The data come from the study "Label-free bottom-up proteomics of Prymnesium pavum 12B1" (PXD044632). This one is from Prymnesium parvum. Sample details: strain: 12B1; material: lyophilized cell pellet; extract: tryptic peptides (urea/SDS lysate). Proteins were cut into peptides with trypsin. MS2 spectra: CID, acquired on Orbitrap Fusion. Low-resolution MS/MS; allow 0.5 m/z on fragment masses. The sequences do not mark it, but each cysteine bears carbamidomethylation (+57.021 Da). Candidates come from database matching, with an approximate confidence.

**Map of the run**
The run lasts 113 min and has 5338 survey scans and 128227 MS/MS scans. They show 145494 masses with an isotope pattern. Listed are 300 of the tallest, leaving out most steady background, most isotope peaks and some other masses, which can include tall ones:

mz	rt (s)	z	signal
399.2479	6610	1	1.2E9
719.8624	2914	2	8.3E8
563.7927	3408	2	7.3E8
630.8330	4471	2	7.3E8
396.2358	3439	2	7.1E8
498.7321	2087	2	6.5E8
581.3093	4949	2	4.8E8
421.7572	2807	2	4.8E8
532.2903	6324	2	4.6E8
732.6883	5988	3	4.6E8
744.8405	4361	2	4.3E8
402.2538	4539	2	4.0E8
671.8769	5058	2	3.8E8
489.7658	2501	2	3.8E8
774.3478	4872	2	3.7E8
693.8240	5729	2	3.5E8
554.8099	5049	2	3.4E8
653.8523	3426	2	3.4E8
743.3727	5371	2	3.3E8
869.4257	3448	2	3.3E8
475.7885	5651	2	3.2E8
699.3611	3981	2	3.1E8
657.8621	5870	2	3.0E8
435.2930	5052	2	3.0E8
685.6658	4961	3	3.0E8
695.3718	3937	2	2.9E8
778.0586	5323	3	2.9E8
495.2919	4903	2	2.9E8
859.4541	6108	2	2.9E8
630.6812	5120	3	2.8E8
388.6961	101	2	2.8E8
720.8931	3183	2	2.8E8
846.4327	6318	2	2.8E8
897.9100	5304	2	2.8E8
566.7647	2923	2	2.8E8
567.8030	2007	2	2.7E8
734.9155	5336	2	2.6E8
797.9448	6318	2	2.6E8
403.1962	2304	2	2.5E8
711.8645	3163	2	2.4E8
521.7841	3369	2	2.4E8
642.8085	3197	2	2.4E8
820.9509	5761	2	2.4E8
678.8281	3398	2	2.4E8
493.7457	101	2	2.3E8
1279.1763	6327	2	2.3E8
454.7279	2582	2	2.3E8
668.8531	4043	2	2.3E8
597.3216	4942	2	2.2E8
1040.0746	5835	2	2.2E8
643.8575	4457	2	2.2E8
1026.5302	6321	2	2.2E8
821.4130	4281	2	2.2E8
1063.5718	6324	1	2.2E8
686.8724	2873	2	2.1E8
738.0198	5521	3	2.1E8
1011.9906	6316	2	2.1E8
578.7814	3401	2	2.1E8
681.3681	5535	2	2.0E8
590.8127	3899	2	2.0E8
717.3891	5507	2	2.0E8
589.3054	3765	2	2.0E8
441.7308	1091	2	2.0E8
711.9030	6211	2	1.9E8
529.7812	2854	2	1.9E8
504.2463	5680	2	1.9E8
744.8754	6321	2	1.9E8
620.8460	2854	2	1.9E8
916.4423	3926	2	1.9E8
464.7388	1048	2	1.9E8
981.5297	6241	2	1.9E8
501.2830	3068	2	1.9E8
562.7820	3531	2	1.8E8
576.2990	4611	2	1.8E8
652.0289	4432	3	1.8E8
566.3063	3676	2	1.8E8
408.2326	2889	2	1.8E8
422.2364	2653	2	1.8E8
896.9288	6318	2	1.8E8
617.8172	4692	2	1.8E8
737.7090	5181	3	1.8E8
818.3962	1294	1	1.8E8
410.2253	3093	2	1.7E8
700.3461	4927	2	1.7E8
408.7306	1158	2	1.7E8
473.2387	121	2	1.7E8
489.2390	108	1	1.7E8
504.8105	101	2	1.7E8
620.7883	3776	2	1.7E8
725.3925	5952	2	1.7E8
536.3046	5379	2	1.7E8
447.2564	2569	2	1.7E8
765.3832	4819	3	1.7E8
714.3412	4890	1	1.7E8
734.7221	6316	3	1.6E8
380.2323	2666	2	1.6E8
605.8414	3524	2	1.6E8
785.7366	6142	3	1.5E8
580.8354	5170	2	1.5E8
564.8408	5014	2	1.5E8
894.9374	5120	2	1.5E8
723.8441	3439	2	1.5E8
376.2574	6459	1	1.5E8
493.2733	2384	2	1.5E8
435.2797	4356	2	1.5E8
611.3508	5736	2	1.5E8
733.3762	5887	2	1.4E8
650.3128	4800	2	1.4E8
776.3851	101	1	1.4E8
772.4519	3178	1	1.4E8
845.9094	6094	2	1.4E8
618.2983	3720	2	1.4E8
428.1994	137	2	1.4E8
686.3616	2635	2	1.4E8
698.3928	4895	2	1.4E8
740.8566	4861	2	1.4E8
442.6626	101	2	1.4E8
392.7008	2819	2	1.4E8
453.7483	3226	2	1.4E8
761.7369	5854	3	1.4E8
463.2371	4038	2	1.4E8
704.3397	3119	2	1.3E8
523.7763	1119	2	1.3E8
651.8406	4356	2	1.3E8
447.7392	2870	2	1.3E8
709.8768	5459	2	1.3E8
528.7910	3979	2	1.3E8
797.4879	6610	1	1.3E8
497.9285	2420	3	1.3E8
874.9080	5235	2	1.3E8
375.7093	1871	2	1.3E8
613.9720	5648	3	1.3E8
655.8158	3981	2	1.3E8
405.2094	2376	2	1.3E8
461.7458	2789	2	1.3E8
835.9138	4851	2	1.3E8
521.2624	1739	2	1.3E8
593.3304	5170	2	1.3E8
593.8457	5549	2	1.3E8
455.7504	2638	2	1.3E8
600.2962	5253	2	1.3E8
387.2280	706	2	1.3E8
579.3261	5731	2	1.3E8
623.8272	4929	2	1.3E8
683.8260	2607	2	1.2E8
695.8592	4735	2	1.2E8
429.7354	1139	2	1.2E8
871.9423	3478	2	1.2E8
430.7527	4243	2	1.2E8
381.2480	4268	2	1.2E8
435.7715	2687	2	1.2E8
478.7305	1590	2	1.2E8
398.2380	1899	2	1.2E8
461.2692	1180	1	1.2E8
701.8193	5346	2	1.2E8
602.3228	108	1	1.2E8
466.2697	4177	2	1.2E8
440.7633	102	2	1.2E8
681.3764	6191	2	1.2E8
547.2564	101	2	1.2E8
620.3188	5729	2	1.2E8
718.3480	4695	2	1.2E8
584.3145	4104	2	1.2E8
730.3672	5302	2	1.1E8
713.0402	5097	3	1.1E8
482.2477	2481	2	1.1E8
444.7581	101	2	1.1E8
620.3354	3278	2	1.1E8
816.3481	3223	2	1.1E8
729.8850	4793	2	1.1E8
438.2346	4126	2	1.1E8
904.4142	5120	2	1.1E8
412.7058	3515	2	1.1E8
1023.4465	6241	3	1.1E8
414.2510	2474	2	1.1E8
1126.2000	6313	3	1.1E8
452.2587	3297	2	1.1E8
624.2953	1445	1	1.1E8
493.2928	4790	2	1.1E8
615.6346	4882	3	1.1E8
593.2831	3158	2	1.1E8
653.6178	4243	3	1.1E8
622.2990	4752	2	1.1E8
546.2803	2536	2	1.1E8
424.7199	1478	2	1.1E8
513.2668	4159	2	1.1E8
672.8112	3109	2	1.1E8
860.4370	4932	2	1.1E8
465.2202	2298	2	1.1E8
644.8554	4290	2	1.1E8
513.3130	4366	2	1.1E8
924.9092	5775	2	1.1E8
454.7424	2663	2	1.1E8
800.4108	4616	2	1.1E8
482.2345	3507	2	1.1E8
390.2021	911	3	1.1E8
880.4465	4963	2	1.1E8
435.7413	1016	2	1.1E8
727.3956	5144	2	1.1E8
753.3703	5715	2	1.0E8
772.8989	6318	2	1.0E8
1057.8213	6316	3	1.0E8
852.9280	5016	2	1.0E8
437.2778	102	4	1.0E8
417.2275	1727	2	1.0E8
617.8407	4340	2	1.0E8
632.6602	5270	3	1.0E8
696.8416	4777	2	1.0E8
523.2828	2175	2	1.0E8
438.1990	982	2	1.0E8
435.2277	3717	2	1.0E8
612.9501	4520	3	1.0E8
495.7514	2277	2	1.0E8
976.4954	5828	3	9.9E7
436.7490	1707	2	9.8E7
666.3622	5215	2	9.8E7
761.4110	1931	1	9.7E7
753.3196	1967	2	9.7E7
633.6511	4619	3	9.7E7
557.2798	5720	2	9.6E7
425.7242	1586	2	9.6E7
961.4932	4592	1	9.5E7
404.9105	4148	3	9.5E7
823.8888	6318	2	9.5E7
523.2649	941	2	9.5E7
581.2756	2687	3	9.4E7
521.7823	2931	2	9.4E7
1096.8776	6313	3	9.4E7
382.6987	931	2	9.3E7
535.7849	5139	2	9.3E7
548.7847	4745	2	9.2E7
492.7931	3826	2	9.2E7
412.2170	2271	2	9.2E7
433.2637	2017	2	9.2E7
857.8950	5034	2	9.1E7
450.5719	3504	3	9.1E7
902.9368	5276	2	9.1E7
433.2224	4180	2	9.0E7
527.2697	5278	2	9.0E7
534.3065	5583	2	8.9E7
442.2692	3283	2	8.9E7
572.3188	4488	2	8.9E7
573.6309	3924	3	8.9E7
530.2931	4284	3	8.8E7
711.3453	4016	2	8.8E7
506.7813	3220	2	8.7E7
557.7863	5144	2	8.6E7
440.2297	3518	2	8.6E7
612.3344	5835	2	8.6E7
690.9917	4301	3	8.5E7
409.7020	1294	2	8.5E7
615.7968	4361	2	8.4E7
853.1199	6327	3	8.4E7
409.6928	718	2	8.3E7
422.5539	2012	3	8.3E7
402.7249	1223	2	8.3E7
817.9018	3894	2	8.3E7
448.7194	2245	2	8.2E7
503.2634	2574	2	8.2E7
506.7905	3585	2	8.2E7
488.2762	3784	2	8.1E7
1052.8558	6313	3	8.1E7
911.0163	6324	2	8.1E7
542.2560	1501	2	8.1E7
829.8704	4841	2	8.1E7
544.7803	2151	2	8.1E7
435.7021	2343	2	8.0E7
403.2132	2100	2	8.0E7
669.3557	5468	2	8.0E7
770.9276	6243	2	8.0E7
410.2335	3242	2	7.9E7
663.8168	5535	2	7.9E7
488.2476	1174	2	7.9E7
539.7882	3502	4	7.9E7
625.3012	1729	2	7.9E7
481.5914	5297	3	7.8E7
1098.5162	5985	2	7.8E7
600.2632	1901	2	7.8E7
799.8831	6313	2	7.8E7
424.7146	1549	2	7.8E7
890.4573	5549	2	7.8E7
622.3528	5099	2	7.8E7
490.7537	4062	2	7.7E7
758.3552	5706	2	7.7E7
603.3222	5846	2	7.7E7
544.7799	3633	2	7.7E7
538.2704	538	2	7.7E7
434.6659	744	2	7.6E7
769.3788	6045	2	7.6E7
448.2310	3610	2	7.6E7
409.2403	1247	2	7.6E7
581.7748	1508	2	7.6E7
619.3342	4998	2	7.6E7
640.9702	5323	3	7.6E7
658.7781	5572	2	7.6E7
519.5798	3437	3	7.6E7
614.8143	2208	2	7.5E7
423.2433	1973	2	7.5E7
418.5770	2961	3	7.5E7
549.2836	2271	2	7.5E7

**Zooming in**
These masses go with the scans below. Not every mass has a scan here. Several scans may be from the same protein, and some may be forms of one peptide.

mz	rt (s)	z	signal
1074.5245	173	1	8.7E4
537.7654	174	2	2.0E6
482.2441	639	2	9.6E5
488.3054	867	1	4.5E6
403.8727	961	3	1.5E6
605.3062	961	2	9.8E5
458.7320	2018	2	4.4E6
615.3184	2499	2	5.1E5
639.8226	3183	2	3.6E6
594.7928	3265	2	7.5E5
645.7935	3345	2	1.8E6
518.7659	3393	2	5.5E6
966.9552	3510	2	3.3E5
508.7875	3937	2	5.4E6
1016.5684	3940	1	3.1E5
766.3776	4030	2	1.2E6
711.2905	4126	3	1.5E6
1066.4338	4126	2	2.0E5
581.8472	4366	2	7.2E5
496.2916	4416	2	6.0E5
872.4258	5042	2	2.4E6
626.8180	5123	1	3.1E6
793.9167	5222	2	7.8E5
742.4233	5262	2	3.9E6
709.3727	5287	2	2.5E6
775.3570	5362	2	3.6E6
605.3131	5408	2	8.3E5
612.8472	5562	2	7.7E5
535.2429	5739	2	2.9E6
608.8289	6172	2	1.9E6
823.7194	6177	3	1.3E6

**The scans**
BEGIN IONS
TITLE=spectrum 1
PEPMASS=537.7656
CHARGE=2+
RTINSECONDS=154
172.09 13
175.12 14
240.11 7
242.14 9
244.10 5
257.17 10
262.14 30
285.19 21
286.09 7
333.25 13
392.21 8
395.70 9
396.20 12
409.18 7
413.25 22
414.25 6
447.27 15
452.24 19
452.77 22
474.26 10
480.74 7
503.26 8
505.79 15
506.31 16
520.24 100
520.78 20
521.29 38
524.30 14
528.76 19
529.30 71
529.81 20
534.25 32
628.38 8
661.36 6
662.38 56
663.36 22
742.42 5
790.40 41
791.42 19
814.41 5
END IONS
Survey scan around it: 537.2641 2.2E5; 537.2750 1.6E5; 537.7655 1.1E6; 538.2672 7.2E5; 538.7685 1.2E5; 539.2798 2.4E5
Marked peaks:
172.09 → b2
175.12 → y1
244.10 → y2-18
257.17 → a3
262.14 → y2
285.19 → b3
333.25 → y3
395.70 → y7^2+
396.20 → b4-17
413.25 → b4
414.25 → b4 13C
447.27 → y4
452.24 → y8^2+
524.30 → b5-17
528.76 → precursor-18^2+
534.25 → y5
628.38 → b6
662.38 → y6
663.36 → y6 13C
742.42 → b7
790.40 → y7
791.42 → y7 13C
Assignment: GNIQQSNASR [high]
Source protein: BRK domain-containing protein (AB1Y20_013409, A0AB34IFQ7)

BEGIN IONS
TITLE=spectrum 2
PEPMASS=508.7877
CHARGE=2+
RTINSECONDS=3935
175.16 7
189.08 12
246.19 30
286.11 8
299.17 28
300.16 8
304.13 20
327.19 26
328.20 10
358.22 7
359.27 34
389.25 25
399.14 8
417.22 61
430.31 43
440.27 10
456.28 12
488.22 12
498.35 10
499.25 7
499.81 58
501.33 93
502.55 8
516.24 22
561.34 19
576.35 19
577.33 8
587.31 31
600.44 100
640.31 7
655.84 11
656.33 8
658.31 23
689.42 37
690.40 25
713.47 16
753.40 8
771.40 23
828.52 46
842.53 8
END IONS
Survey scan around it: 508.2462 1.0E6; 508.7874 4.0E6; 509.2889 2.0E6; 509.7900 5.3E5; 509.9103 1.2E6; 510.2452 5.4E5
Marked peaks:
175.16 → y1
189.08 → b2
246.19 → y2
286.11 → b3-18
304.13 → b3
359.27 → y3
389.25 → a4
399.14 → b4-18
417.22 → b4
430.31 → y4
456.28 → y9-18^2+
498.35 → b5-18
499.81 → precursor-18^2+
501.33 → y5
516.24 → b5
587.31 → b6
600.44 → y6
640.31 → b7-18
658.31 → b7
713.47 → y7
753.40 → b8-18
771.40 → b8
828.52 → y8
842.53 → b9
Assignment: STDIVAAIAR [high]
Source protein: NADH dehydrogenase [ubiquinone] flavoprotein 1, mitochondrial (AB1Y20_008439, A0AB34IT19)

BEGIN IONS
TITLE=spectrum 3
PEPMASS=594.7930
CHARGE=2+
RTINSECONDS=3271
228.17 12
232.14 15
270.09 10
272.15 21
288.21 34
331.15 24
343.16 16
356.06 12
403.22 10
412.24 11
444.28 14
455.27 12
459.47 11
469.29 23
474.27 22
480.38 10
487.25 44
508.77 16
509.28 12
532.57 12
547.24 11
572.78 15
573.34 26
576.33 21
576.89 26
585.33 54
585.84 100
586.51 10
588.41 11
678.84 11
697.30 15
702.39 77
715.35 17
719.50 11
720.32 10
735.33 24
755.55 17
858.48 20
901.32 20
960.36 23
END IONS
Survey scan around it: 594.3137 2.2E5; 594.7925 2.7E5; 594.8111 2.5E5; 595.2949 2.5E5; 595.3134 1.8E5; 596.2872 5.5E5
Marked peaks:
288.21 → y2
331.15 → b4
403.22 → y3
469.29 → b6-18
474.27 → y4
487.25 → b6
573.34 → y5
585.84 → precursor-18^2+
697.30 → b8-18
702.39 → y6
715.35 → b8
858.48 → y8
901.32 → b10
Assignment: TGGDGVEVADLR [high]
Source protein: Glucuronate isomerase (AB1Y20_017835, A0AB34JLC8)

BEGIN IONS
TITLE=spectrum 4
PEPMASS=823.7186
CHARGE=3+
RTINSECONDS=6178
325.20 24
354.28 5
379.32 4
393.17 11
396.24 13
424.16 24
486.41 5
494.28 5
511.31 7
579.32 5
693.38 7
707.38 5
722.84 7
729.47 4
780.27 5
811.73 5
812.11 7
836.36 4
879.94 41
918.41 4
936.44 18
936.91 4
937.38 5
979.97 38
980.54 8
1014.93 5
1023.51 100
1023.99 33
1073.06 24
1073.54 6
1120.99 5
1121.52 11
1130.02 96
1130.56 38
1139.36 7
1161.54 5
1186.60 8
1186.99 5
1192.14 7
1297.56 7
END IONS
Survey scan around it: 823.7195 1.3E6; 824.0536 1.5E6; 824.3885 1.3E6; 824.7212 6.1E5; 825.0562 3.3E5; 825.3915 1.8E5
Marked peaks:
325.20 → b3
354.28 → y6^2+
393.17 → y3
396.24 → a4
424.16 → b4
494.28 → b5-17
511.31 → b5
579.32 → y5
693.38 → b7-18
707.38 → y6
722.84 → y13^2+
836.36 → y15^2+
879.94 → y16^2+
936.44 → y17^2+
979.97 → y18^2+
1023.51 → y19^2+
1073.06 → y20^2+
1120.99 → y21-18^2+
1130.02 → y21^2+
1139.36 → y10
1186.60 → y22^2+
1297.56 → y12
Assignment: PLNVSSISNLFSASDDDKADSMR [high]
Source protein: BRK domain-containing protein (AB1Y20_013409, A0AB34IFQ7)

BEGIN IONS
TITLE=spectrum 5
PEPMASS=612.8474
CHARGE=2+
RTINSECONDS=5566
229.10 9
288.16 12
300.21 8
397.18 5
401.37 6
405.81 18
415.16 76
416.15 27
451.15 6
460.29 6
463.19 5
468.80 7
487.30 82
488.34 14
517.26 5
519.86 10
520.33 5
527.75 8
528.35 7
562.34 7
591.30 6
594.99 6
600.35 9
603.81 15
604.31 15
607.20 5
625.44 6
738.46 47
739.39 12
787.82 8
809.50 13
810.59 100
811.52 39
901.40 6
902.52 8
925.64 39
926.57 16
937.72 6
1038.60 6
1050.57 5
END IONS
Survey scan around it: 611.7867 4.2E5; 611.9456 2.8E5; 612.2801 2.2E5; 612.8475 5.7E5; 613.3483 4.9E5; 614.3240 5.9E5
Marked peaks:
288.16 → y2
300.21 → b3
397.18 → b4-18
405.81 → y7^2+
415.16 → b4
487.30 → y4
488.34 → y4 13C
519.86 → y9^2+
600.35 → y5
603.81 → precursor-18^2+
607.20 → b6-18
625.44 → b6
738.46 → b7
739.39 → b7 13C
809.50 → b8
810.59 → y7
811.52 → y7 13C
925.64 → y8
926.57 → y8 13C
1038.60 → y9
1050.57 → b10
Assignment: ADIDPLIAQLR [high]
Source protein: Terpene cyclase/mutase family member (AB1Y20_003746, A0AB34J7H5)

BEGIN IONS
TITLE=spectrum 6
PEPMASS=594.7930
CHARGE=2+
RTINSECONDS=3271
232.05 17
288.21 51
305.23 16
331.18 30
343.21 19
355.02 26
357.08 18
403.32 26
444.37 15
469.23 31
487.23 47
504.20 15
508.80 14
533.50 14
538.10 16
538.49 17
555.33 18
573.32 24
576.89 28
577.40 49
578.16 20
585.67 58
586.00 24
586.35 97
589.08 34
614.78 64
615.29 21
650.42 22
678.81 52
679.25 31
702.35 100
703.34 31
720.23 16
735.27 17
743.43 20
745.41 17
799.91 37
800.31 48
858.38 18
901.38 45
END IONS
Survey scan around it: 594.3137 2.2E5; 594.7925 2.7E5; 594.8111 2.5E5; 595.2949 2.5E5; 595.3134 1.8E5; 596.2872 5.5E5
Same precursor as scan 3 and at about the same time. Recurring here: scan 3's b4, b6, b10, y2, y3, y5, y6 and y8.
Marked peaks:
288.21 → y2
331.18 → b4
403.32 → y3
469.23 → b6-18
487.23 → b6
555.33 → y5-18
573.32 → y5
585.67 → precursor-18^2+
702.35 → y6
703.34 → y6 13C
858.38 → y8
901.38 → b10
Assignment: TGGDGVEVADLR [fairly high]
Source protein: Glucuronate isomerase (AB1Y20_017835, A0AB34JLC8)

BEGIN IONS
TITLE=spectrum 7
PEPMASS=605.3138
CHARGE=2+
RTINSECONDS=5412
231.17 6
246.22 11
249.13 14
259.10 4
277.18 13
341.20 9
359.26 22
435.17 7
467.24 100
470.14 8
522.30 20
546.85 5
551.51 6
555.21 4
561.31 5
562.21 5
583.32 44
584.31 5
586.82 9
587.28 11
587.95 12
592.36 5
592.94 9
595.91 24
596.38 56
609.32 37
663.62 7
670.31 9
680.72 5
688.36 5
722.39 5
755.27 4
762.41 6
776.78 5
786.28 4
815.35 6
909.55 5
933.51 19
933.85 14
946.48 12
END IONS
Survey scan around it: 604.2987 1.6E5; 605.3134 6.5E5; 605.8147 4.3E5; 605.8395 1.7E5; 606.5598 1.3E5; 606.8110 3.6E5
Marked peaks:
246.22 → y2
249.13 → a2
259.10 → b2-18
277.18 → b2
341.20 → y3-18
359.26 → y3
467.24 → y8^2+
470.14 → b4-18
522.30 → y4
583.32 → b5-18
592.36 → y5-17
596.38 → precursor-18^2+
609.32 → y5
670.31 → b6-18
688.36 → b6
722.39 → y6
933.51 → y8
946.48 → b8-18
Assignment: EFPNLSYIAR [high]
Source protein: Peptidyl-prolyl cis-trans isomerase (AB1Y20_011971, A0AB34IMU9)

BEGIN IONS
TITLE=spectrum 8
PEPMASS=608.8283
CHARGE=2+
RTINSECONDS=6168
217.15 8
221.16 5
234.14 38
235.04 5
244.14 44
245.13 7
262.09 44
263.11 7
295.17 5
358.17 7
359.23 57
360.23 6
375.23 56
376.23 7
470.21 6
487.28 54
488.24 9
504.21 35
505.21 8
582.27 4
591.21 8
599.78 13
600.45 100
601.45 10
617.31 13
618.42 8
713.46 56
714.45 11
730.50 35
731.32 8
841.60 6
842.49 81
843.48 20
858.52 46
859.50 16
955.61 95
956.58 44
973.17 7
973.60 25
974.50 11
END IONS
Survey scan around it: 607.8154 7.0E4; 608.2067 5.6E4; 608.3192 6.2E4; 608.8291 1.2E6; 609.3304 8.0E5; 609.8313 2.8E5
Marked peaks:
234.14 → a2
244.14 → y2 or b2-18
262.09 → b2
358.17 → b3-17
359.23 → y3
360.23 → y3 13C
375.23 → b3
376.23 → b3 13C
470.21 → y4-17
487.28 → y4
488.24 → y4 13C
504.21 → b4
505.21 → b4 13C
582.27 → y5-18
599.78 → precursor-18^2+
617.31 → b5
713.46 → y6
714.45 → y6 13C
730.50 → b6
731.32 → b6 13C
841.60 → b7-17
842.49 → y7
843.48 → y7 13C
858.52 → b7
859.50 → b7 13C
955.61 → y8
956.58 → y8 13C
973.60 → b8
974.50 → b8 13C
Assignment: NFLELLQDPK [high]
Source protein: Uroporphyrinogen decarboxylase (AB1Y20_015118, A0AB34JZU2)

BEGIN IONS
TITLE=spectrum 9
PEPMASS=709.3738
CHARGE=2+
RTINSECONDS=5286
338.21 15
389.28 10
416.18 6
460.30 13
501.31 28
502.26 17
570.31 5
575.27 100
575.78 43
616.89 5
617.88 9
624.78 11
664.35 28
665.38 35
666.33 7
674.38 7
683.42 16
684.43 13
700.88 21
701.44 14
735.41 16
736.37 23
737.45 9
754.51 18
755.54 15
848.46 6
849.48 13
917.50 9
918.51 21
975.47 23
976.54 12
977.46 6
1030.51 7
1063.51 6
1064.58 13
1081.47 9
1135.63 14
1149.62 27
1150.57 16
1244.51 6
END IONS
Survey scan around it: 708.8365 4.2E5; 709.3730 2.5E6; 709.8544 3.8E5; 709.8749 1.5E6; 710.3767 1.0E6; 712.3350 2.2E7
Marked peaks:
338.21 → y2
501.31 → y3
570.31 → b6
664.35 → y4
683.42 → b7
735.41 → y5
754.51 → b8
848.46 → y6
917.50 → b9
976.54 → y7
977.46 → y7 13C
Assignment: ALVASQLAYYYR [high]
Source protein: BRK domain-containing protein (AB1Y20_013409, A0AB34IFQ7)

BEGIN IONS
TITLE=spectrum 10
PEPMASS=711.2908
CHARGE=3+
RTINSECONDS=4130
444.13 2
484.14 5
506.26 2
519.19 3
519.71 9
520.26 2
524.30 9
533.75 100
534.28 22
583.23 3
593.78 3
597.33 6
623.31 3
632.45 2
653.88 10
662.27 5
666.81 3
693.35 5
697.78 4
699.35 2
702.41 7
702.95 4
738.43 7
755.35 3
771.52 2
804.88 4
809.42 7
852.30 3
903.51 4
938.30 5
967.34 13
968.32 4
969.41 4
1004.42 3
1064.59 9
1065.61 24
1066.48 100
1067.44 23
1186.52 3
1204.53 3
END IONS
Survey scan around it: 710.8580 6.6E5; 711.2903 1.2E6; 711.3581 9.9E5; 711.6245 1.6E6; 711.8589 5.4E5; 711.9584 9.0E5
Marked peaks:
524.30 → y4
533.75 → y9^2+ or b9^2+
583.23 → y10^2+
623.31 → y5
662.27 → b11^2+
697.78 → b12^2+
738.43 → y6
755.35 → b13^2+
809.42 → y7
852.30 → b7
967.34 → b8
968.32 → b8 13C
1066.48 → y9 or b9
Assignment: KFDDEGCDVPCADVDAYR [high]
Source protein: dolichyl-diphosphooligosaccharide--protein glycotransferase (AB1Y20_002495, A0AB34JBU5)

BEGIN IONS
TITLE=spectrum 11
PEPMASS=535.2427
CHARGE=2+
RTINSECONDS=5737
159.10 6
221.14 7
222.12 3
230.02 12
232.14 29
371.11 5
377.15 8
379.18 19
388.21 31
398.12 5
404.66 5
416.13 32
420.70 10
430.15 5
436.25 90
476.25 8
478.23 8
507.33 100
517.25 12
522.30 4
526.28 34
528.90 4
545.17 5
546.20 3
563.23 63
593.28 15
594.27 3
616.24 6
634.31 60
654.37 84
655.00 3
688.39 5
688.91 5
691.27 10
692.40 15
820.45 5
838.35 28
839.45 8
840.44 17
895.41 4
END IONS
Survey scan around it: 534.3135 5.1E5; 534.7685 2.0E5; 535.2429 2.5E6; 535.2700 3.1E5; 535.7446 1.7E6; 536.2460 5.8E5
Marked peaks:
159.10 → W immonium
230.02 → b3
232.14 → y2
379.18 → y3
388.21 → a4
398.12 → b4-18
416.13 → b4
420.70 → y7^2+
436.25 → y4
478.23 → y8^2+
507.33 → y5
526.28 → precursor-18^2+
545.17 → b5-18
563.23 → b5
616.24 → b6-18
634.31 → b6
654.37 → y6
691.27 → b7
820.45 → b8-18
838.35 → b8
839.45 → b8 13C
840.44 → y7
895.41 → b9
Assignment: GGDWFAGFGR [high]
Source protein: NADH dehydrogenase [ubiquinone] flavoprotein 1, mitochondrial (AB1Y20_008439, A0AB34IT19)

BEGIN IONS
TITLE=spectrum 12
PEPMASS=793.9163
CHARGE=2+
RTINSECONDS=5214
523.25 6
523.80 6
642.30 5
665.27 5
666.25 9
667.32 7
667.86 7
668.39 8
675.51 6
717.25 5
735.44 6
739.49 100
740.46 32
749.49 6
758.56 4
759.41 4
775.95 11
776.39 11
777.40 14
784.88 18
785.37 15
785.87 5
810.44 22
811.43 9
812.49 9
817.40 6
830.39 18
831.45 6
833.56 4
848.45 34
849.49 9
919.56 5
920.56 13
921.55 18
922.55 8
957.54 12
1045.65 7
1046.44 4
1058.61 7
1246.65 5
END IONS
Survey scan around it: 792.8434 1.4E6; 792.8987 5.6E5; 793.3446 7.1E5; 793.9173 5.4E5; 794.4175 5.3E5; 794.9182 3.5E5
Marked peaks:
642.30 → y5
735.44 → y14-18^2+
739.49 → y6
740.46 → y6 13C
749.49 → a8
777.40 → b8
784.88 → precursor-18^2+
810.44 → y7
811.43 → y7 13C
830.39 → b9-18
831.45 → b9-18 13C
848.45 → b9
849.49 → b9 13C
957.54 → y8
1058.61 → y9
1246.65 → y11
Assignment: VAGISTTFAPPPLCR [fairly high]
Source protein: Amidohydrolase-related domain-containing protein (AB1Y20_002979, A0AB34JD75)

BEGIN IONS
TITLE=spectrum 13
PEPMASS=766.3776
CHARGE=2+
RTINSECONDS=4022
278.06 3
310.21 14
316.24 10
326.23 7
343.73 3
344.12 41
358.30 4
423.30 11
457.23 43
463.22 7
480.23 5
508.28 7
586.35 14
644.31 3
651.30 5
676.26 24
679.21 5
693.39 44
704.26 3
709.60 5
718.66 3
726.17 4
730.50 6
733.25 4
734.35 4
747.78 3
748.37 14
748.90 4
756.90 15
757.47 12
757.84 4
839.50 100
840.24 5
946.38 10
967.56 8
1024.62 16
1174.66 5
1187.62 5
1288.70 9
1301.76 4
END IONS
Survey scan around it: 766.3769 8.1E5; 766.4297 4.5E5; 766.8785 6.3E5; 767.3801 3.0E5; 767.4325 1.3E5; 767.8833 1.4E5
Marked peaks:
358.30 → y3
480.23 → a4
508.28 → b4
586.35 → y5
651.30 → y12^2+
676.26 → b6-17
693.39 → b6
756.90 → precursor-18^2+
839.50 → y8
946.38 → b9
967.56 → y9
1024.62 → y10
1174.66 → b11
1187.62 → y11
1288.70 → b12
1301.76 → y12
Assignment: MVNYGQPGVDLNPK [high]
Source protein: dolichyl-diphosphooligosaccharide--protein glycotransferase (AB1Y20_002495, A0AB34JBU5)

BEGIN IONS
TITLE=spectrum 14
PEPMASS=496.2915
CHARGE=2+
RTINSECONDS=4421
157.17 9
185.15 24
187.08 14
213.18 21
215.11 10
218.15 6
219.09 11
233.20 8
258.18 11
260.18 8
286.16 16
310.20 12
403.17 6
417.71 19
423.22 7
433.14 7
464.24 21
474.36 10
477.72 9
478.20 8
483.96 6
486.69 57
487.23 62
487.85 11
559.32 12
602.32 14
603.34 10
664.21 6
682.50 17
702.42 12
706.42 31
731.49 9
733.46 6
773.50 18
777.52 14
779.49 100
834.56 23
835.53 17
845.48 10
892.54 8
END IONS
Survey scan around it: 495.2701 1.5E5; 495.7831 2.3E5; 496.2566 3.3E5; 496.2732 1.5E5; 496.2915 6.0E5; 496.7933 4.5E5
Marked peaks:
185.15 → a2
213.18 → b2
310.20 → y2 or b3-18
423.22 → y3
487.23 → precursor-18^2+
682.50 → b6
779.49 → y6
845.48 → b7
892.54 → y7
Assignment: VLDQLLYK [high]
Source protein: Glucuronate isomerase (AB1Y20_017835, A0AB34JLC8)

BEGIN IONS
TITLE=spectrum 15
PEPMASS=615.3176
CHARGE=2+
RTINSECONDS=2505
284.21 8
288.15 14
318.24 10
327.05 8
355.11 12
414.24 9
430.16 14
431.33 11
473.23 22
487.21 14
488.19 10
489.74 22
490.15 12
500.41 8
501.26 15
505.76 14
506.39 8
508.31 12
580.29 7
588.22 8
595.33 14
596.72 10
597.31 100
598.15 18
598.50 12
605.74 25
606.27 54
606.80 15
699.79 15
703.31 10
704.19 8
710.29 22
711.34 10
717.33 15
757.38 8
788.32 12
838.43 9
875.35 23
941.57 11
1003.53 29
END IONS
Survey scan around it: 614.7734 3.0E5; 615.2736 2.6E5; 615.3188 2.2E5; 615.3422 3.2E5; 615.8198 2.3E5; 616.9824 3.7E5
Marked peaks:
284.21 → b3
327.05 → a4
355.11 → b4
414.24 → a5
473.23 → y5
588.22 → y6
606.27 → precursor-18^2+
717.33 → y7
757.38 → b8
788.32 → y8
875.35 → y9
941.57 → b10
1003.53 → y11
Assignment: LLGASAEDPSAAK [high]
Source protein: Terpene cyclase/mutase family member (AB1Y20_003746, A0AB34J7H5)

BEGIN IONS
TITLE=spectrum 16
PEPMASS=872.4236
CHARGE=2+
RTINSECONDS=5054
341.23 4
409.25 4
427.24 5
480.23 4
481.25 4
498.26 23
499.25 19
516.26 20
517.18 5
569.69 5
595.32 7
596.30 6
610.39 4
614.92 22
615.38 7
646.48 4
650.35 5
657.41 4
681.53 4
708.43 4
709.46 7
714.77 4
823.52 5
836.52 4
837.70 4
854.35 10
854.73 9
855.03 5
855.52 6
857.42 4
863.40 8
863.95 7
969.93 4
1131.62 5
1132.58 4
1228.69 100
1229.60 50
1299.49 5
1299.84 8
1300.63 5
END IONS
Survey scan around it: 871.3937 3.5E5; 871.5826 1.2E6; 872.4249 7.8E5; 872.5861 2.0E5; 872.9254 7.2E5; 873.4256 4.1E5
Marked peaks:
427.24 → b5-18
498.26 → b6-18
516.26 → b6
517.18 → b6 13C
595.32 → b7-18
614.92 → y10^2+
650.35 → y11^2+
823.52 → b9
863.40 → precursor-18^2+
1131.62 → y9
1228.69 → y10
1229.60 → y10 13C
1299.84 → y11
Assignment: NTASAAPPLLNDCMIR [fairly high]
Source protein: Uroporphyrinogen decarboxylase (AB1Y20_015118, A0AB34JZU2)

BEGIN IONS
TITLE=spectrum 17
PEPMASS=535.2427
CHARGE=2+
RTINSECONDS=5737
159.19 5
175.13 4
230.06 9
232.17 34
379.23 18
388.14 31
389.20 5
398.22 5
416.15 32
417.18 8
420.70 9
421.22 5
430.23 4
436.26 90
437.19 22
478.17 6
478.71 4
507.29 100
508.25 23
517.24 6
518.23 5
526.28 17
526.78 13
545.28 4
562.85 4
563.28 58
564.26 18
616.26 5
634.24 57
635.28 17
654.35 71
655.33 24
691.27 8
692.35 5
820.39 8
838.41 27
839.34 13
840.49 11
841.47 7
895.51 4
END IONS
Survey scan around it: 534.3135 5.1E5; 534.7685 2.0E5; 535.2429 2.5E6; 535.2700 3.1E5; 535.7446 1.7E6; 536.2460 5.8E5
Same precursor as scan 11 and at about the same time. The peaks in common include that scan's b9, y2, y3, y4, y5, y6, y7^2+ and y8^2+.
Marked peaks:
159.19 → W immonium
175.13 → y1
230.06 → b3
232.17 → y2
379.23 → y3
388.14 → a4
398.22 → b4-18
416.15 → b4
417.18 → b4 13C
420.70 → y7^2+
436.26 → y4
437.19 → y4 13C
478.17 → y8^2+
507.29 → y5
508.25 → y5 13C
526.28 → precursor-18^2+
545.28 → b5-18
563.28 → b5
564.26 → b5 13C
616.26 → b6-18
634.24 → b6
635.28 → b6 13C
654.35 → y6
655.33 → y6 13C
691.27 → b7
820.39 → b8-18
838.41 → b8
839.34 → b8 13C
895.51 → b9
Assignment: GGDWFAGFGR [high]
Source protein: NADH dehydrogenase [ubiquinone] flavoprotein 1, mitochondrial (AB1Y20_008439, A0AB34IT19)

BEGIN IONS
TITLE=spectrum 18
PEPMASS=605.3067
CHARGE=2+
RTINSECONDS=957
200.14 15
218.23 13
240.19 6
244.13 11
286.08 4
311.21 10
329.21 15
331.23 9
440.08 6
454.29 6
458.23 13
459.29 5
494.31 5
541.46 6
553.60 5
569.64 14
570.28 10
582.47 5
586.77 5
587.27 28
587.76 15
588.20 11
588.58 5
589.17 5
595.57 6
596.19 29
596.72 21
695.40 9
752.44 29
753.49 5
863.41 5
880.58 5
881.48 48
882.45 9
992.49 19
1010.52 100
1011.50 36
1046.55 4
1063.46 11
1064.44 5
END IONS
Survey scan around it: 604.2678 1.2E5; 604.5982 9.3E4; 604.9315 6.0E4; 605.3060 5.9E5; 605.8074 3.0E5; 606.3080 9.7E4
Marked peaks:
200.14 → b2
218.23 → y2
311.21 → b3-18
329.21 → b3
331.23 → y3
458.23 → b4
459.29 → b4 13C
494.31 → y4
570.28 → y10^2+
596.19 → precursor-18^2+
695.40 → y6
752.44 → y7
753.49 → y7 13C
863.41 → y8-18
881.48 → y8
882.45 → y8 13C
992.49 → b9
1010.52 → y9
1011.50 → y9 13C
1046.55 → b10-17
1063.46 → b10
1064.44 → b10 13C
Assignment: AKEEGNSYLAK [high]
Source protein: Peptidyl-prolyl cis-trans isomerase (AB1Y20_011971, A0AB34IMU9)

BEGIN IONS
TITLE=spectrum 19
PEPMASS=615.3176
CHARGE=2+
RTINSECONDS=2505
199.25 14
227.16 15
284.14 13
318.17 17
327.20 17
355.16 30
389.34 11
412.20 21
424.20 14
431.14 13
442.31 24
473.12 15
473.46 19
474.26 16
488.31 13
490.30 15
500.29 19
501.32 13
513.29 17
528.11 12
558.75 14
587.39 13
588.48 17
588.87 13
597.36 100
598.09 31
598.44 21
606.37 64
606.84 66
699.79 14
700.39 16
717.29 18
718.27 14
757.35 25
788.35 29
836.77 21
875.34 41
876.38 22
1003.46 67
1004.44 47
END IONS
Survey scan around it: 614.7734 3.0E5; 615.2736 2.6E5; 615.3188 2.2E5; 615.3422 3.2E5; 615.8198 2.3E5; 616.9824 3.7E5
Same precursor as scan 15 and at about the same time. Recurring here: that scan's b3, b4, b8, y5, y7, y8, y9 and y11.
Marked peaks:
199.25 → a2
227.16 → b2
284.14 → b3
327.20 → a4
355.16 → b4
424.20 → b5-18
442.31 → b5
473.12 → y5
513.29 → b6
558.75 → y12^2+
606.37 → precursor-18^2+
717.29 → y7
757.35 → b8
788.35 → y8
875.34 → y9
876.38 → y9 13C
1003.46 → y11
1004.44 → y11 13C
Assignment: LLGASAEDPSAAK [high]
Source protein: Terpene cyclase/mutase family member (AB1Y20_003746, A0AB34J7H5)

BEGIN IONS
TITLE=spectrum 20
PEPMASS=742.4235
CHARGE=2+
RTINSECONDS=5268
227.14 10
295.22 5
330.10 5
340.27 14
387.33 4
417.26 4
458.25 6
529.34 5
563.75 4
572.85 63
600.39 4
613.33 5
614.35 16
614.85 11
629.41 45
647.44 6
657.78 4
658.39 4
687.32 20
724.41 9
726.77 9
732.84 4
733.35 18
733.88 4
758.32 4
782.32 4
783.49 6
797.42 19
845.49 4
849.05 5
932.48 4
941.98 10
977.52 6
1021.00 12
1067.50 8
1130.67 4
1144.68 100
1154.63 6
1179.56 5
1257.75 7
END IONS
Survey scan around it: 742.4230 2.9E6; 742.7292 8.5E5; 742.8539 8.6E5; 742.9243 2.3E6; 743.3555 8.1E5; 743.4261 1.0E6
Marked peaks:
227.14 → b2
340.27 → b3
387.33 → y3
458.25 → y4
529.34 → y5
572.85 → y12^2+
600.39 → y6
629.41 → y13^2+
687.32 → y7
733.35 → precursor-18^2+
758.32 → y8
797.42 → b8
845.49 → y9
932.48 → y10
1144.68 → y12
1257.75 → y13
Assignment: ILLPDSSASAAALVR [high]
Source protein: Uroporphyrinogen decarboxylase (AB1Y20_015118, A0AB34JZU2)

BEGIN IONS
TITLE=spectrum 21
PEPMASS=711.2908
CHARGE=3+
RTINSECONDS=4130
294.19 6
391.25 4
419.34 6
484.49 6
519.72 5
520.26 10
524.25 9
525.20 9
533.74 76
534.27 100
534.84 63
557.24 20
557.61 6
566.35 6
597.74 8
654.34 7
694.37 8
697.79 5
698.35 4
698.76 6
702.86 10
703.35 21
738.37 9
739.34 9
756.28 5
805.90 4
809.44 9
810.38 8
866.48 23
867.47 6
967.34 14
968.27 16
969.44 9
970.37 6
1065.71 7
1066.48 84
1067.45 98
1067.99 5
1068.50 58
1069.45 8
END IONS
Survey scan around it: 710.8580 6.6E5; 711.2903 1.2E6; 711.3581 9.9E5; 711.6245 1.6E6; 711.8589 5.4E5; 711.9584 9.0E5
The same precursor as scan 10 and at about the same time. Shared peaks include that scan's b8, b12^2+, y4, y6 and y7.
Marked peaks:
524.25 → y4
533.74 → y9^2+ or b9^2+
697.79 → b12^2+
738.37 → y6
809.44 → y7
967.34 → b8
969.44 → y8
1066.48 → y9 or b9
Assignment: KFDDEGCDVPCADVDAYR [fairly high]
Source protein: dolichyl-diphosphooligosaccharide--protein glycotransferase (AB1Y20_002495, A0AB34JBU5)

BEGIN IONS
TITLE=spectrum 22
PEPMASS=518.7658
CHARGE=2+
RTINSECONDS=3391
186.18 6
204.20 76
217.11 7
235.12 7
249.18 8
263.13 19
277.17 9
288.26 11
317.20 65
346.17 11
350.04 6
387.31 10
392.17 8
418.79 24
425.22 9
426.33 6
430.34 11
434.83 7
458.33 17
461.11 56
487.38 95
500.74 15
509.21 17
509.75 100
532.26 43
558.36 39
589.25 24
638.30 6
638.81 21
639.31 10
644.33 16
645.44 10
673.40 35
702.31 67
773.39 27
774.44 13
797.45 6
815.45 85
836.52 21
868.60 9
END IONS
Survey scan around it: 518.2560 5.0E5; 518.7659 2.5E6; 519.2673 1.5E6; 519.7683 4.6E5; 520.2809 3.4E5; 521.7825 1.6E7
Marked peaks:
186.18 → y2-18
204.20 → y2
317.20 → y3
346.17 → b3-18
418.79 → y8^2+
430.34 → y4
461.11 → b4-18
487.38 → y5
509.75 → precursor-18^2+
532.26 → b5-18
558.36 → y6
589.25 → b6-18
673.40 → y7
702.31 → b7-18
815.45 → b8-18
836.52 → y8
Assignment: EAYDAGLIGK [high]
Source protein: NADH dehydrogenase [ubiquinone] flavoprotein 1, mitochondrial (AB1Y20_008439, A0AB34IT19)

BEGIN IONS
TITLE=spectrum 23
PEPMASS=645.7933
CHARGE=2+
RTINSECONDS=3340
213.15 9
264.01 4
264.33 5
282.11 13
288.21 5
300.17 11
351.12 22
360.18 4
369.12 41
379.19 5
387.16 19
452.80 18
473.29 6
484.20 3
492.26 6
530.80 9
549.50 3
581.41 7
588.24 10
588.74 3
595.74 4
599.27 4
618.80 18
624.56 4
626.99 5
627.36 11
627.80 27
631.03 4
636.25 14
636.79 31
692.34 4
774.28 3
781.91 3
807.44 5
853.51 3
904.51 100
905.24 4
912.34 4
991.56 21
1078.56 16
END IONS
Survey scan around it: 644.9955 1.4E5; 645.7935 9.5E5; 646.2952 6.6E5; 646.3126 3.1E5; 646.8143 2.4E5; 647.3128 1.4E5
Marked peaks:
213.15 → b2
282.11 → b3-18
300.17 → b3
369.12 → b4-18
379.19 → y3
387.16 → b4
452.80 → y8^2+
484.20 → b5
492.26 → y4
530.80 → y10-18^2+
581.41 → b6-18
588.24 → y11^2+
599.27 → b6
636.79 → precursor-18^2+
692.34 → y6
807.44 → y7
904.51 → y8
912.34 → b9
991.56 → y9
1078.56 → y10
Assignment: DPSSPDAELTMK [high]
Source protein: BRK domain-containing protein (AB1Y20_013409, A0AB34IFQ7)

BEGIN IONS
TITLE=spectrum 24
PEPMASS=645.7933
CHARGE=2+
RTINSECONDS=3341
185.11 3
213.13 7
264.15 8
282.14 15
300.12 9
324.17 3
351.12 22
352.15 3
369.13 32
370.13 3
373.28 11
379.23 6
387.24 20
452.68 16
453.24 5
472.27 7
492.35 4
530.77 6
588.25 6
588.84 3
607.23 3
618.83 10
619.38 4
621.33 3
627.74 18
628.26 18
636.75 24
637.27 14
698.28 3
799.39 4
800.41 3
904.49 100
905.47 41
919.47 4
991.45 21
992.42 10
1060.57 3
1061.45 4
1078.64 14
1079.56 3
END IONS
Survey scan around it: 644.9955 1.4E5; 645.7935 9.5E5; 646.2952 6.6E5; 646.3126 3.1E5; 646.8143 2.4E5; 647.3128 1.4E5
The same precursor as scan 23 and at about the same time. Shared peaks include that scan's b4, y3, y4, y8, y8^2+, y9, y10 and y11^2+.
Marked peaks:
185.11 → a2
213.13 → b2
282.14 → b3-18
300.12 → b3
369.13 → b4-18
379.23 → y3
387.24 → b4
452.68 → y8^2+
492.35 → y4
530.77 → y10-18^2+
588.25 → y11^2+
621.33 → y5
636.75 → precursor-18^2+
799.39 → b8
904.49 → y8
905.47 → y8 13C
991.45 → y9
992.42 → y9 13C
1060.57 → y10-18
1061.45 → y10-17
1078.64 → y10
1079.56 → y10 13C
Assignment: DPSSPDAELTMK [high]
Source protein: BRK domain-containing protein (AB1Y20_013409, A0AB34IFQ7)

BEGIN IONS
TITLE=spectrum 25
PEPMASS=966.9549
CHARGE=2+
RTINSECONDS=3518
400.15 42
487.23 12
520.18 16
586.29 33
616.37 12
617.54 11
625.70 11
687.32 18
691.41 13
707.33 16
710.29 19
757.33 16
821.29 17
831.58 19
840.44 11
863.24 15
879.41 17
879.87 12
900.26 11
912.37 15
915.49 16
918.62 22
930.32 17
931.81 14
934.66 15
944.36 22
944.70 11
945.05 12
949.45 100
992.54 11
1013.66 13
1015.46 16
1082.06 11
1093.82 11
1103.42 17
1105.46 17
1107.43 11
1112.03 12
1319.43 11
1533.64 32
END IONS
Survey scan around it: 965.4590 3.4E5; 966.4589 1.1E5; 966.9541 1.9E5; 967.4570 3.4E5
Marked peaks:
400.15 → y4
586.29 → y6
687.32 → y7
900.26 → b9-18
944.36 → y10
1015.46 → y11
1105.46 → a12
1533.64 → b16
Assignment: LTEAEADTSAGSLTGEPAGR [fairly high]
Source protein: Terpene cyclase/mutase family member (AB1Y20_003746, A0AB34J7H5)

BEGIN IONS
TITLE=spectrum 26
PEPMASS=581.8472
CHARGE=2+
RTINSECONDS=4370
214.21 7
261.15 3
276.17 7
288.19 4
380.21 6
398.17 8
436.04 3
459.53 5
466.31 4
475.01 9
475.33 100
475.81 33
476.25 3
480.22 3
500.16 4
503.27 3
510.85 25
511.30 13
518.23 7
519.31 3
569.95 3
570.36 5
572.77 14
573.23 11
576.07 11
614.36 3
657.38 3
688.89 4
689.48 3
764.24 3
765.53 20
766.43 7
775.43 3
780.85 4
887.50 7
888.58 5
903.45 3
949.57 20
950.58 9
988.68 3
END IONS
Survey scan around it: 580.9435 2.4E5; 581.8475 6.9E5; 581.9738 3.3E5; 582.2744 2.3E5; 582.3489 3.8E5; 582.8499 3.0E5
Marked peaks:
214.21 → b3
288.19 → y2
380.21 → b5-18
398.17 → b5
475.33 → y9^2+
510.85 → y10^2+
572.77 → precursor-18^2+
765.53 → y7
766.43 → y7 13C
949.57 → y9
950.58 → y9 13C
988.68 → b11
Assignment: AAAPSPGPLLLR [fairly high]
Source protein: AB hydrolase-1 domain-containing protein (AB1Y20_020994, A0AB34JK98)

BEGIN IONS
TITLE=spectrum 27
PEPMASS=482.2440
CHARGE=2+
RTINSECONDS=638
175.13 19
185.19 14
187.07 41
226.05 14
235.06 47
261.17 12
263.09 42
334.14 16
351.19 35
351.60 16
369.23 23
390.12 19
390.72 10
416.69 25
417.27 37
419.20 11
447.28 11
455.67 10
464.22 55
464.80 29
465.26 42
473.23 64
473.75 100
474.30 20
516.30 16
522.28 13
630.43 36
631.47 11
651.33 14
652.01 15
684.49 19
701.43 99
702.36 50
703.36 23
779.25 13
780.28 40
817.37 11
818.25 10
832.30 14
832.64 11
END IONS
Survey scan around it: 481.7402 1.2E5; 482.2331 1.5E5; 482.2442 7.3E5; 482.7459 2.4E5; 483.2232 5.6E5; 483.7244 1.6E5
Marked peaks:
175.13 → y1
235.06 → a2
263.09 → b2
334.14 → b3
351.19 → y6^2+
416.69 → y7^2+
417.27 → y3
473.23 → precursor-18^2+
516.30 → y4
630.43 → y5
631.47 → y5 13C
701.43 → y6
702.36 → y6 13C
Assignment: MMANVNKR [high]
Source protein: Stress-associated endoplasmic reticulum protein (AB1Y20_021959, A0AB34JHZ2)

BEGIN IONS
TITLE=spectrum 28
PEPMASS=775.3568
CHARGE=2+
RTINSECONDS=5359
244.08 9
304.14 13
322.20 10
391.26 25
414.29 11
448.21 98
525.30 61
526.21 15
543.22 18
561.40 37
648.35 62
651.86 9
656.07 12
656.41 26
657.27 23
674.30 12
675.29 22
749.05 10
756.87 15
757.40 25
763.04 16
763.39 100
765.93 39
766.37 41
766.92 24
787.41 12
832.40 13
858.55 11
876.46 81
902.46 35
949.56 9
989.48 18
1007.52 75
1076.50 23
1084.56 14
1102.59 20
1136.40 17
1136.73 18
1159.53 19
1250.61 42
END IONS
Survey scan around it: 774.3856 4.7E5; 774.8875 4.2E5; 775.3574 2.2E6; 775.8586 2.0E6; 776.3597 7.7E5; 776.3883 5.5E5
Marked peaks:
304.14 → y2
391.26 → y3
414.29 → b4
448.21 → y4
525.30 → b5-18
543.22 → b5
561.40 → y5
648.35 → y6
656.41 → b6-18
674.30 → b6
675.29 → y12^2+
763.39 → y7
766.37 → precursor-18^2+
787.41 → b7
858.55 → y8-18
876.46 → y8
902.46 → b8
989.48 → b9
1007.52 → y9
1084.56 → b10-18
1102.59 → b10
1159.53 → b11
1250.61 → y11
Assignment: EAVNEMLDSLGSER [high]
Source protein: Uroporphyrinogen decarboxylase (AB1Y20_015118, A0AB34JZU2)

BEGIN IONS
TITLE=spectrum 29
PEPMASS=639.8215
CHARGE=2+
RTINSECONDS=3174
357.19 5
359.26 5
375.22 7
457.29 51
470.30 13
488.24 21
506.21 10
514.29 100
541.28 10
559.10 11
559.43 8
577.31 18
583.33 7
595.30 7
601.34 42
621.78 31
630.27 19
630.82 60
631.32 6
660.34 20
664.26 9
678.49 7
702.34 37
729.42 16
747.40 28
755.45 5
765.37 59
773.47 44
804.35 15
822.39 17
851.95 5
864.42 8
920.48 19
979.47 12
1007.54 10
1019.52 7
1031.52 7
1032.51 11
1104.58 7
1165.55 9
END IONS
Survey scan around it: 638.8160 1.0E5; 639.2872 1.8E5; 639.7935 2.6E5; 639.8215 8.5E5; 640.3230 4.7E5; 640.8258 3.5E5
Marked peaks:
359.26 → b4
457.29 → y4
488.24 → b5-18
506.21 → b5
514.29 → y5
577.31 → b6
583.33 → y6-18
601.34 → y6
630.82 → precursor-18^2+
660.34 → b7-18
678.49 → b7
702.34 → y7
747.40 → b8-18
755.45 → y8-18
765.37 → b8
773.47 → y8
804.35 → b9-18
822.39 → b9
920.48 → y9
1007.54 → y10
1104.58 → b12
Assignment: GTISFATSGPNAR [high]
Source protein: Peptidyl-prolyl cis-trans isomerase (AB1Y20_011971, A0AB34IMU9)

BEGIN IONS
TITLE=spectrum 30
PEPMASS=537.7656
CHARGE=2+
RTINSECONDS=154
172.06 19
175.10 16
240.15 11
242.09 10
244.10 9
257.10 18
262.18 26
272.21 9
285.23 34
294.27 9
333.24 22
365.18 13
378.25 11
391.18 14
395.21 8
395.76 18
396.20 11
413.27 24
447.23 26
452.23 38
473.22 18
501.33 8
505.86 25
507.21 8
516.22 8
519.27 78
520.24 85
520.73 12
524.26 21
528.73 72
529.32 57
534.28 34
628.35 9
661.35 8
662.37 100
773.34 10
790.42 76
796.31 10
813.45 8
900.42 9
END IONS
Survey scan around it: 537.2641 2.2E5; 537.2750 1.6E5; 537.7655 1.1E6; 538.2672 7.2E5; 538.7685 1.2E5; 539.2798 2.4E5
Same precursor as scan 1 and at about the same time. Shared peaks include that scan's y2, y3, y4, y5, y6, y7, y7^2+ and y8^2+.
Marked peaks:
172.06 → b2
175.10 → y1
244.10 → y2-18
257.10 → a3
262.18 → y2
285.23 → b3
333.24 → y3
395.21 → b4-18
395.76 → y7^2+
396.20 → b4-17
413.27 → b4
447.23 → y4
452.23 → y8^2+
516.22 → y5-18
524.26 → b5-17
528.73 → precursor-18^2+
534.28 → y5
628.35 → b6
662.37 → y6
773.34 → y7-17
790.42 → y7
796.31 → b8-17
813.45 → b8
900.42 → b9
Assignment: GNIQQSNASR [high]
Source protein: BRK domain-containing protein (AB1Y20_013409, A0AB34IFQ7)

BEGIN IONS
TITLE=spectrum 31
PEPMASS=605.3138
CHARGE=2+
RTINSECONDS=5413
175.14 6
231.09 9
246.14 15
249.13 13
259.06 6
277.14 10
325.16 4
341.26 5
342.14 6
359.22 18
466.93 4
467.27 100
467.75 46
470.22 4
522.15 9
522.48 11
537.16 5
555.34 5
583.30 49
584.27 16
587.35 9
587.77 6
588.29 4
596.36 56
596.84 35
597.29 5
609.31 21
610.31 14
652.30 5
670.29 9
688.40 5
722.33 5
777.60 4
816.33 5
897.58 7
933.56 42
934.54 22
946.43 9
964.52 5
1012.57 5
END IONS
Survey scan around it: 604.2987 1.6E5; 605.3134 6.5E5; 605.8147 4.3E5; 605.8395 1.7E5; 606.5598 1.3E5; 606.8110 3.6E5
The same precursor as scan 7 and at about the same time. The peaks in common include that scan's b6, y2, y3, y4, y5, y6, y8 and y8^2+.
Marked peaks:
175.14 → y1
246.14 → y2
249.13 → a2
259.06 → b2-18
277.14 → b2
341.26 → y3-18
342.14 → y3-17
359.22 → y3
467.27 → y8^2+
470.22 → b4-18
522.48 → y4
583.30 → b5-18
596.36 → precursor-18^2+
609.31 → y5
670.29 → b6-18
688.40 → b6
722.33 → y6
933.56 → y8
934.54 → y8 13C
946.43 → b8-18
964.52 → b8
Assignment: EFPNLSYIAR [high]
Source protein: Peptidyl-prolyl cis-trans isomerase (AB1Y20_011971, A0AB34IMU9)

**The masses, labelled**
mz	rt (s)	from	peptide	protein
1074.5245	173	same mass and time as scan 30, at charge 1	GNIQQSNASR	BRK domain-containing protein (A0AB34IFQ7)
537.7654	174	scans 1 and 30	GNIQQSNASR	BRK domain-containing protein (A0AB34IFQ7)
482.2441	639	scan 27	MMANVNKR	Stress-associated endoplasmic reticulum protein (A0AB34JHZ2)
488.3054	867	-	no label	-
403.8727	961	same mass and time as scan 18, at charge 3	AKEEGNSYLAK	Peptidyl-prolyl cis-trans isomerase (A0AB34IMU9)
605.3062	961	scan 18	AKEEGNSYLAK	Peptidyl-prolyl cis-trans isomerase (A0AB34IMU9)
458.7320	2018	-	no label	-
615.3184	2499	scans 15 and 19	LLGASAEDPSAAK	Terpene cyclase/mutase family member (A0AB34J7H5)
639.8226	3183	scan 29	GTISFATSGPNAR	Peptidyl-prolyl cis-trans isomerase (A0AB34IMU9)
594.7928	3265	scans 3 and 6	TGGDGVEVADLR	Glucuronate isomerase (A0AB34JLC8)
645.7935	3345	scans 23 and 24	DPSSPDAELTMK	BRK domain-containing protein (A0AB34IFQ7)
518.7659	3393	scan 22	EAYDAGLIGK	NADH dehydrogenase [ubiquinone] flavoprotein 1, mitochondrial (A0AB34IT19)
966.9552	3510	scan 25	LTEAEADTSAGSLTGEPAGR	Terpene cyclase/mutase family member (A0AB34J7H5)
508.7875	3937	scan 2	STDIVAAIAR	NADH dehydrogenase [ubiquinone] flavoprotein 1, mitochondrial (A0AB34IT19)
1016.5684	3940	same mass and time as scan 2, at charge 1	STDIVAAIAR	NADH dehydrogenase [ubiquinone] flavoprotein 1, mitochondrial (A0AB34IT19)
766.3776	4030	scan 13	MVNYGQPGVDLNPK	dolichyl-diphosphooligosaccharide--protein glycotransferase (A0AB34JBU5)
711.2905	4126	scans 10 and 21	KFDDEGCDVPCADVDAYR	dolichyl-diphosphooligosaccharide--protein glycotransferase (A0AB34JBU5)
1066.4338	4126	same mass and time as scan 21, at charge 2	KFDDEGCDVPCADVDAYR	dolichyl-diphosphooligosaccharide--protein glycotransferase (A0AB34JBU5)
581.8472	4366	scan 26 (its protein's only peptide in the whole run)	AAAPSPGPLLLR	AB hydrolase-1 domain-containing protein (A0AB34JK98) (rests on one peptide)
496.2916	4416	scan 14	VLDQLLYK	Glucuronate isomerase (A0AB34JLC8)
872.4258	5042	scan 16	NTASAAPPLLNDCMIR	Uroporphyrinogen decarboxylase (A0AB34JZU2)
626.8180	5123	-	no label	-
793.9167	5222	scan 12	VAGISTTFAPPPLCR	Amidohydrolase-related domain-containing protein (A0AB34JD75)
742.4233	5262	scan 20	ILLPDSSASAAALVR	Uroporphyrinogen decarboxylase (A0AB34JZU2)
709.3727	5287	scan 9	ALVASQLAYYYR	BRK domain-containing protein (A0AB34IFQ7)
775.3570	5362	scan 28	EAVNEMLDSLGSER	Uroporphyrinogen decarboxylase (A0AB34JZU2)
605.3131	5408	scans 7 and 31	EFPNLSYIAR	Peptidyl-prolyl cis-trans isomerase (A0AB34IMU9)
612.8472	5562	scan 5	ADIDPLIAQLR	Terpene cyclase/mutase family member (A0AB34J7H5)
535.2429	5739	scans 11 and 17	GGDWFAGFGR	NADH dehydrogenase [ubiquinone] flavoprotein 1, mitochondrial (A0AB34IT19)
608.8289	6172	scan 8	NFLELLQDPK	Uroporphyrinogen decarboxylase (A0AB34JZU2)
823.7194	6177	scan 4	PLNVSSISNLFSASDDDKADSMR	BRK domain-containing protein (A0AB34IFQ7)

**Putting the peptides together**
- Scans 1, 4, 9, 23, 24 and 30: 4 peptides of BRK domain-containing protein (AB1Y20_013409, A0AB34IFQ7). These scans cover residues 1285-1307, 1354-1365, 1377-1388 and 1491-1500 of its 1529 residues.
- Scans 2, 11, 17 and 22: 3 peptides of NADH dehydrogenase [ubiquinone] flavoprotein 1, mitochondrial (AB1Y20_008439, A0AB34IT19). These scans cover residues 173-182, 256-265 and 358-367 of its 458 residues.
- Scans 3, 6 and 14: 2 peptides of Glucuronate isomerase (AB1Y20_017835, A0AB34JLC8). These scans cover residues 304-315 and 391-398 of its 447 residues.
- Scans 5, 15, 19 and 25: 3 peptides of Terpene cyclase/mutase family member (AB1Y20_003746, A0AB34J7H5). These scans cover residues 143-162, 309-321 and 399-409 of its 867 residues.
- Scans 7, 18, 29 and 31: 3 peptides of Peptidyl-prolyl cis-trans isomerase (AB1Y20_011971, A0AB34IMU9). These scans cover residues 91-103 and 152-172 of its 176 residues.
- Scans 8, 16, 20 and 28: 4 peptides of Uroporphyrinogen decarboxylase (AB1Y20_015118, A0AB34JZU2). These scans cover residues 66-81, 116-125, 183-197 and 383-396 of its 427 residues.
- Scans 10, 13 and 21: 2 peptides of dolichyl-diphosphooligosaccharide--protein glycotransferase (AB1Y20_002495, A0AB34JBU5). These scans cover residues 693-706 and 884-901 of its 958 residues.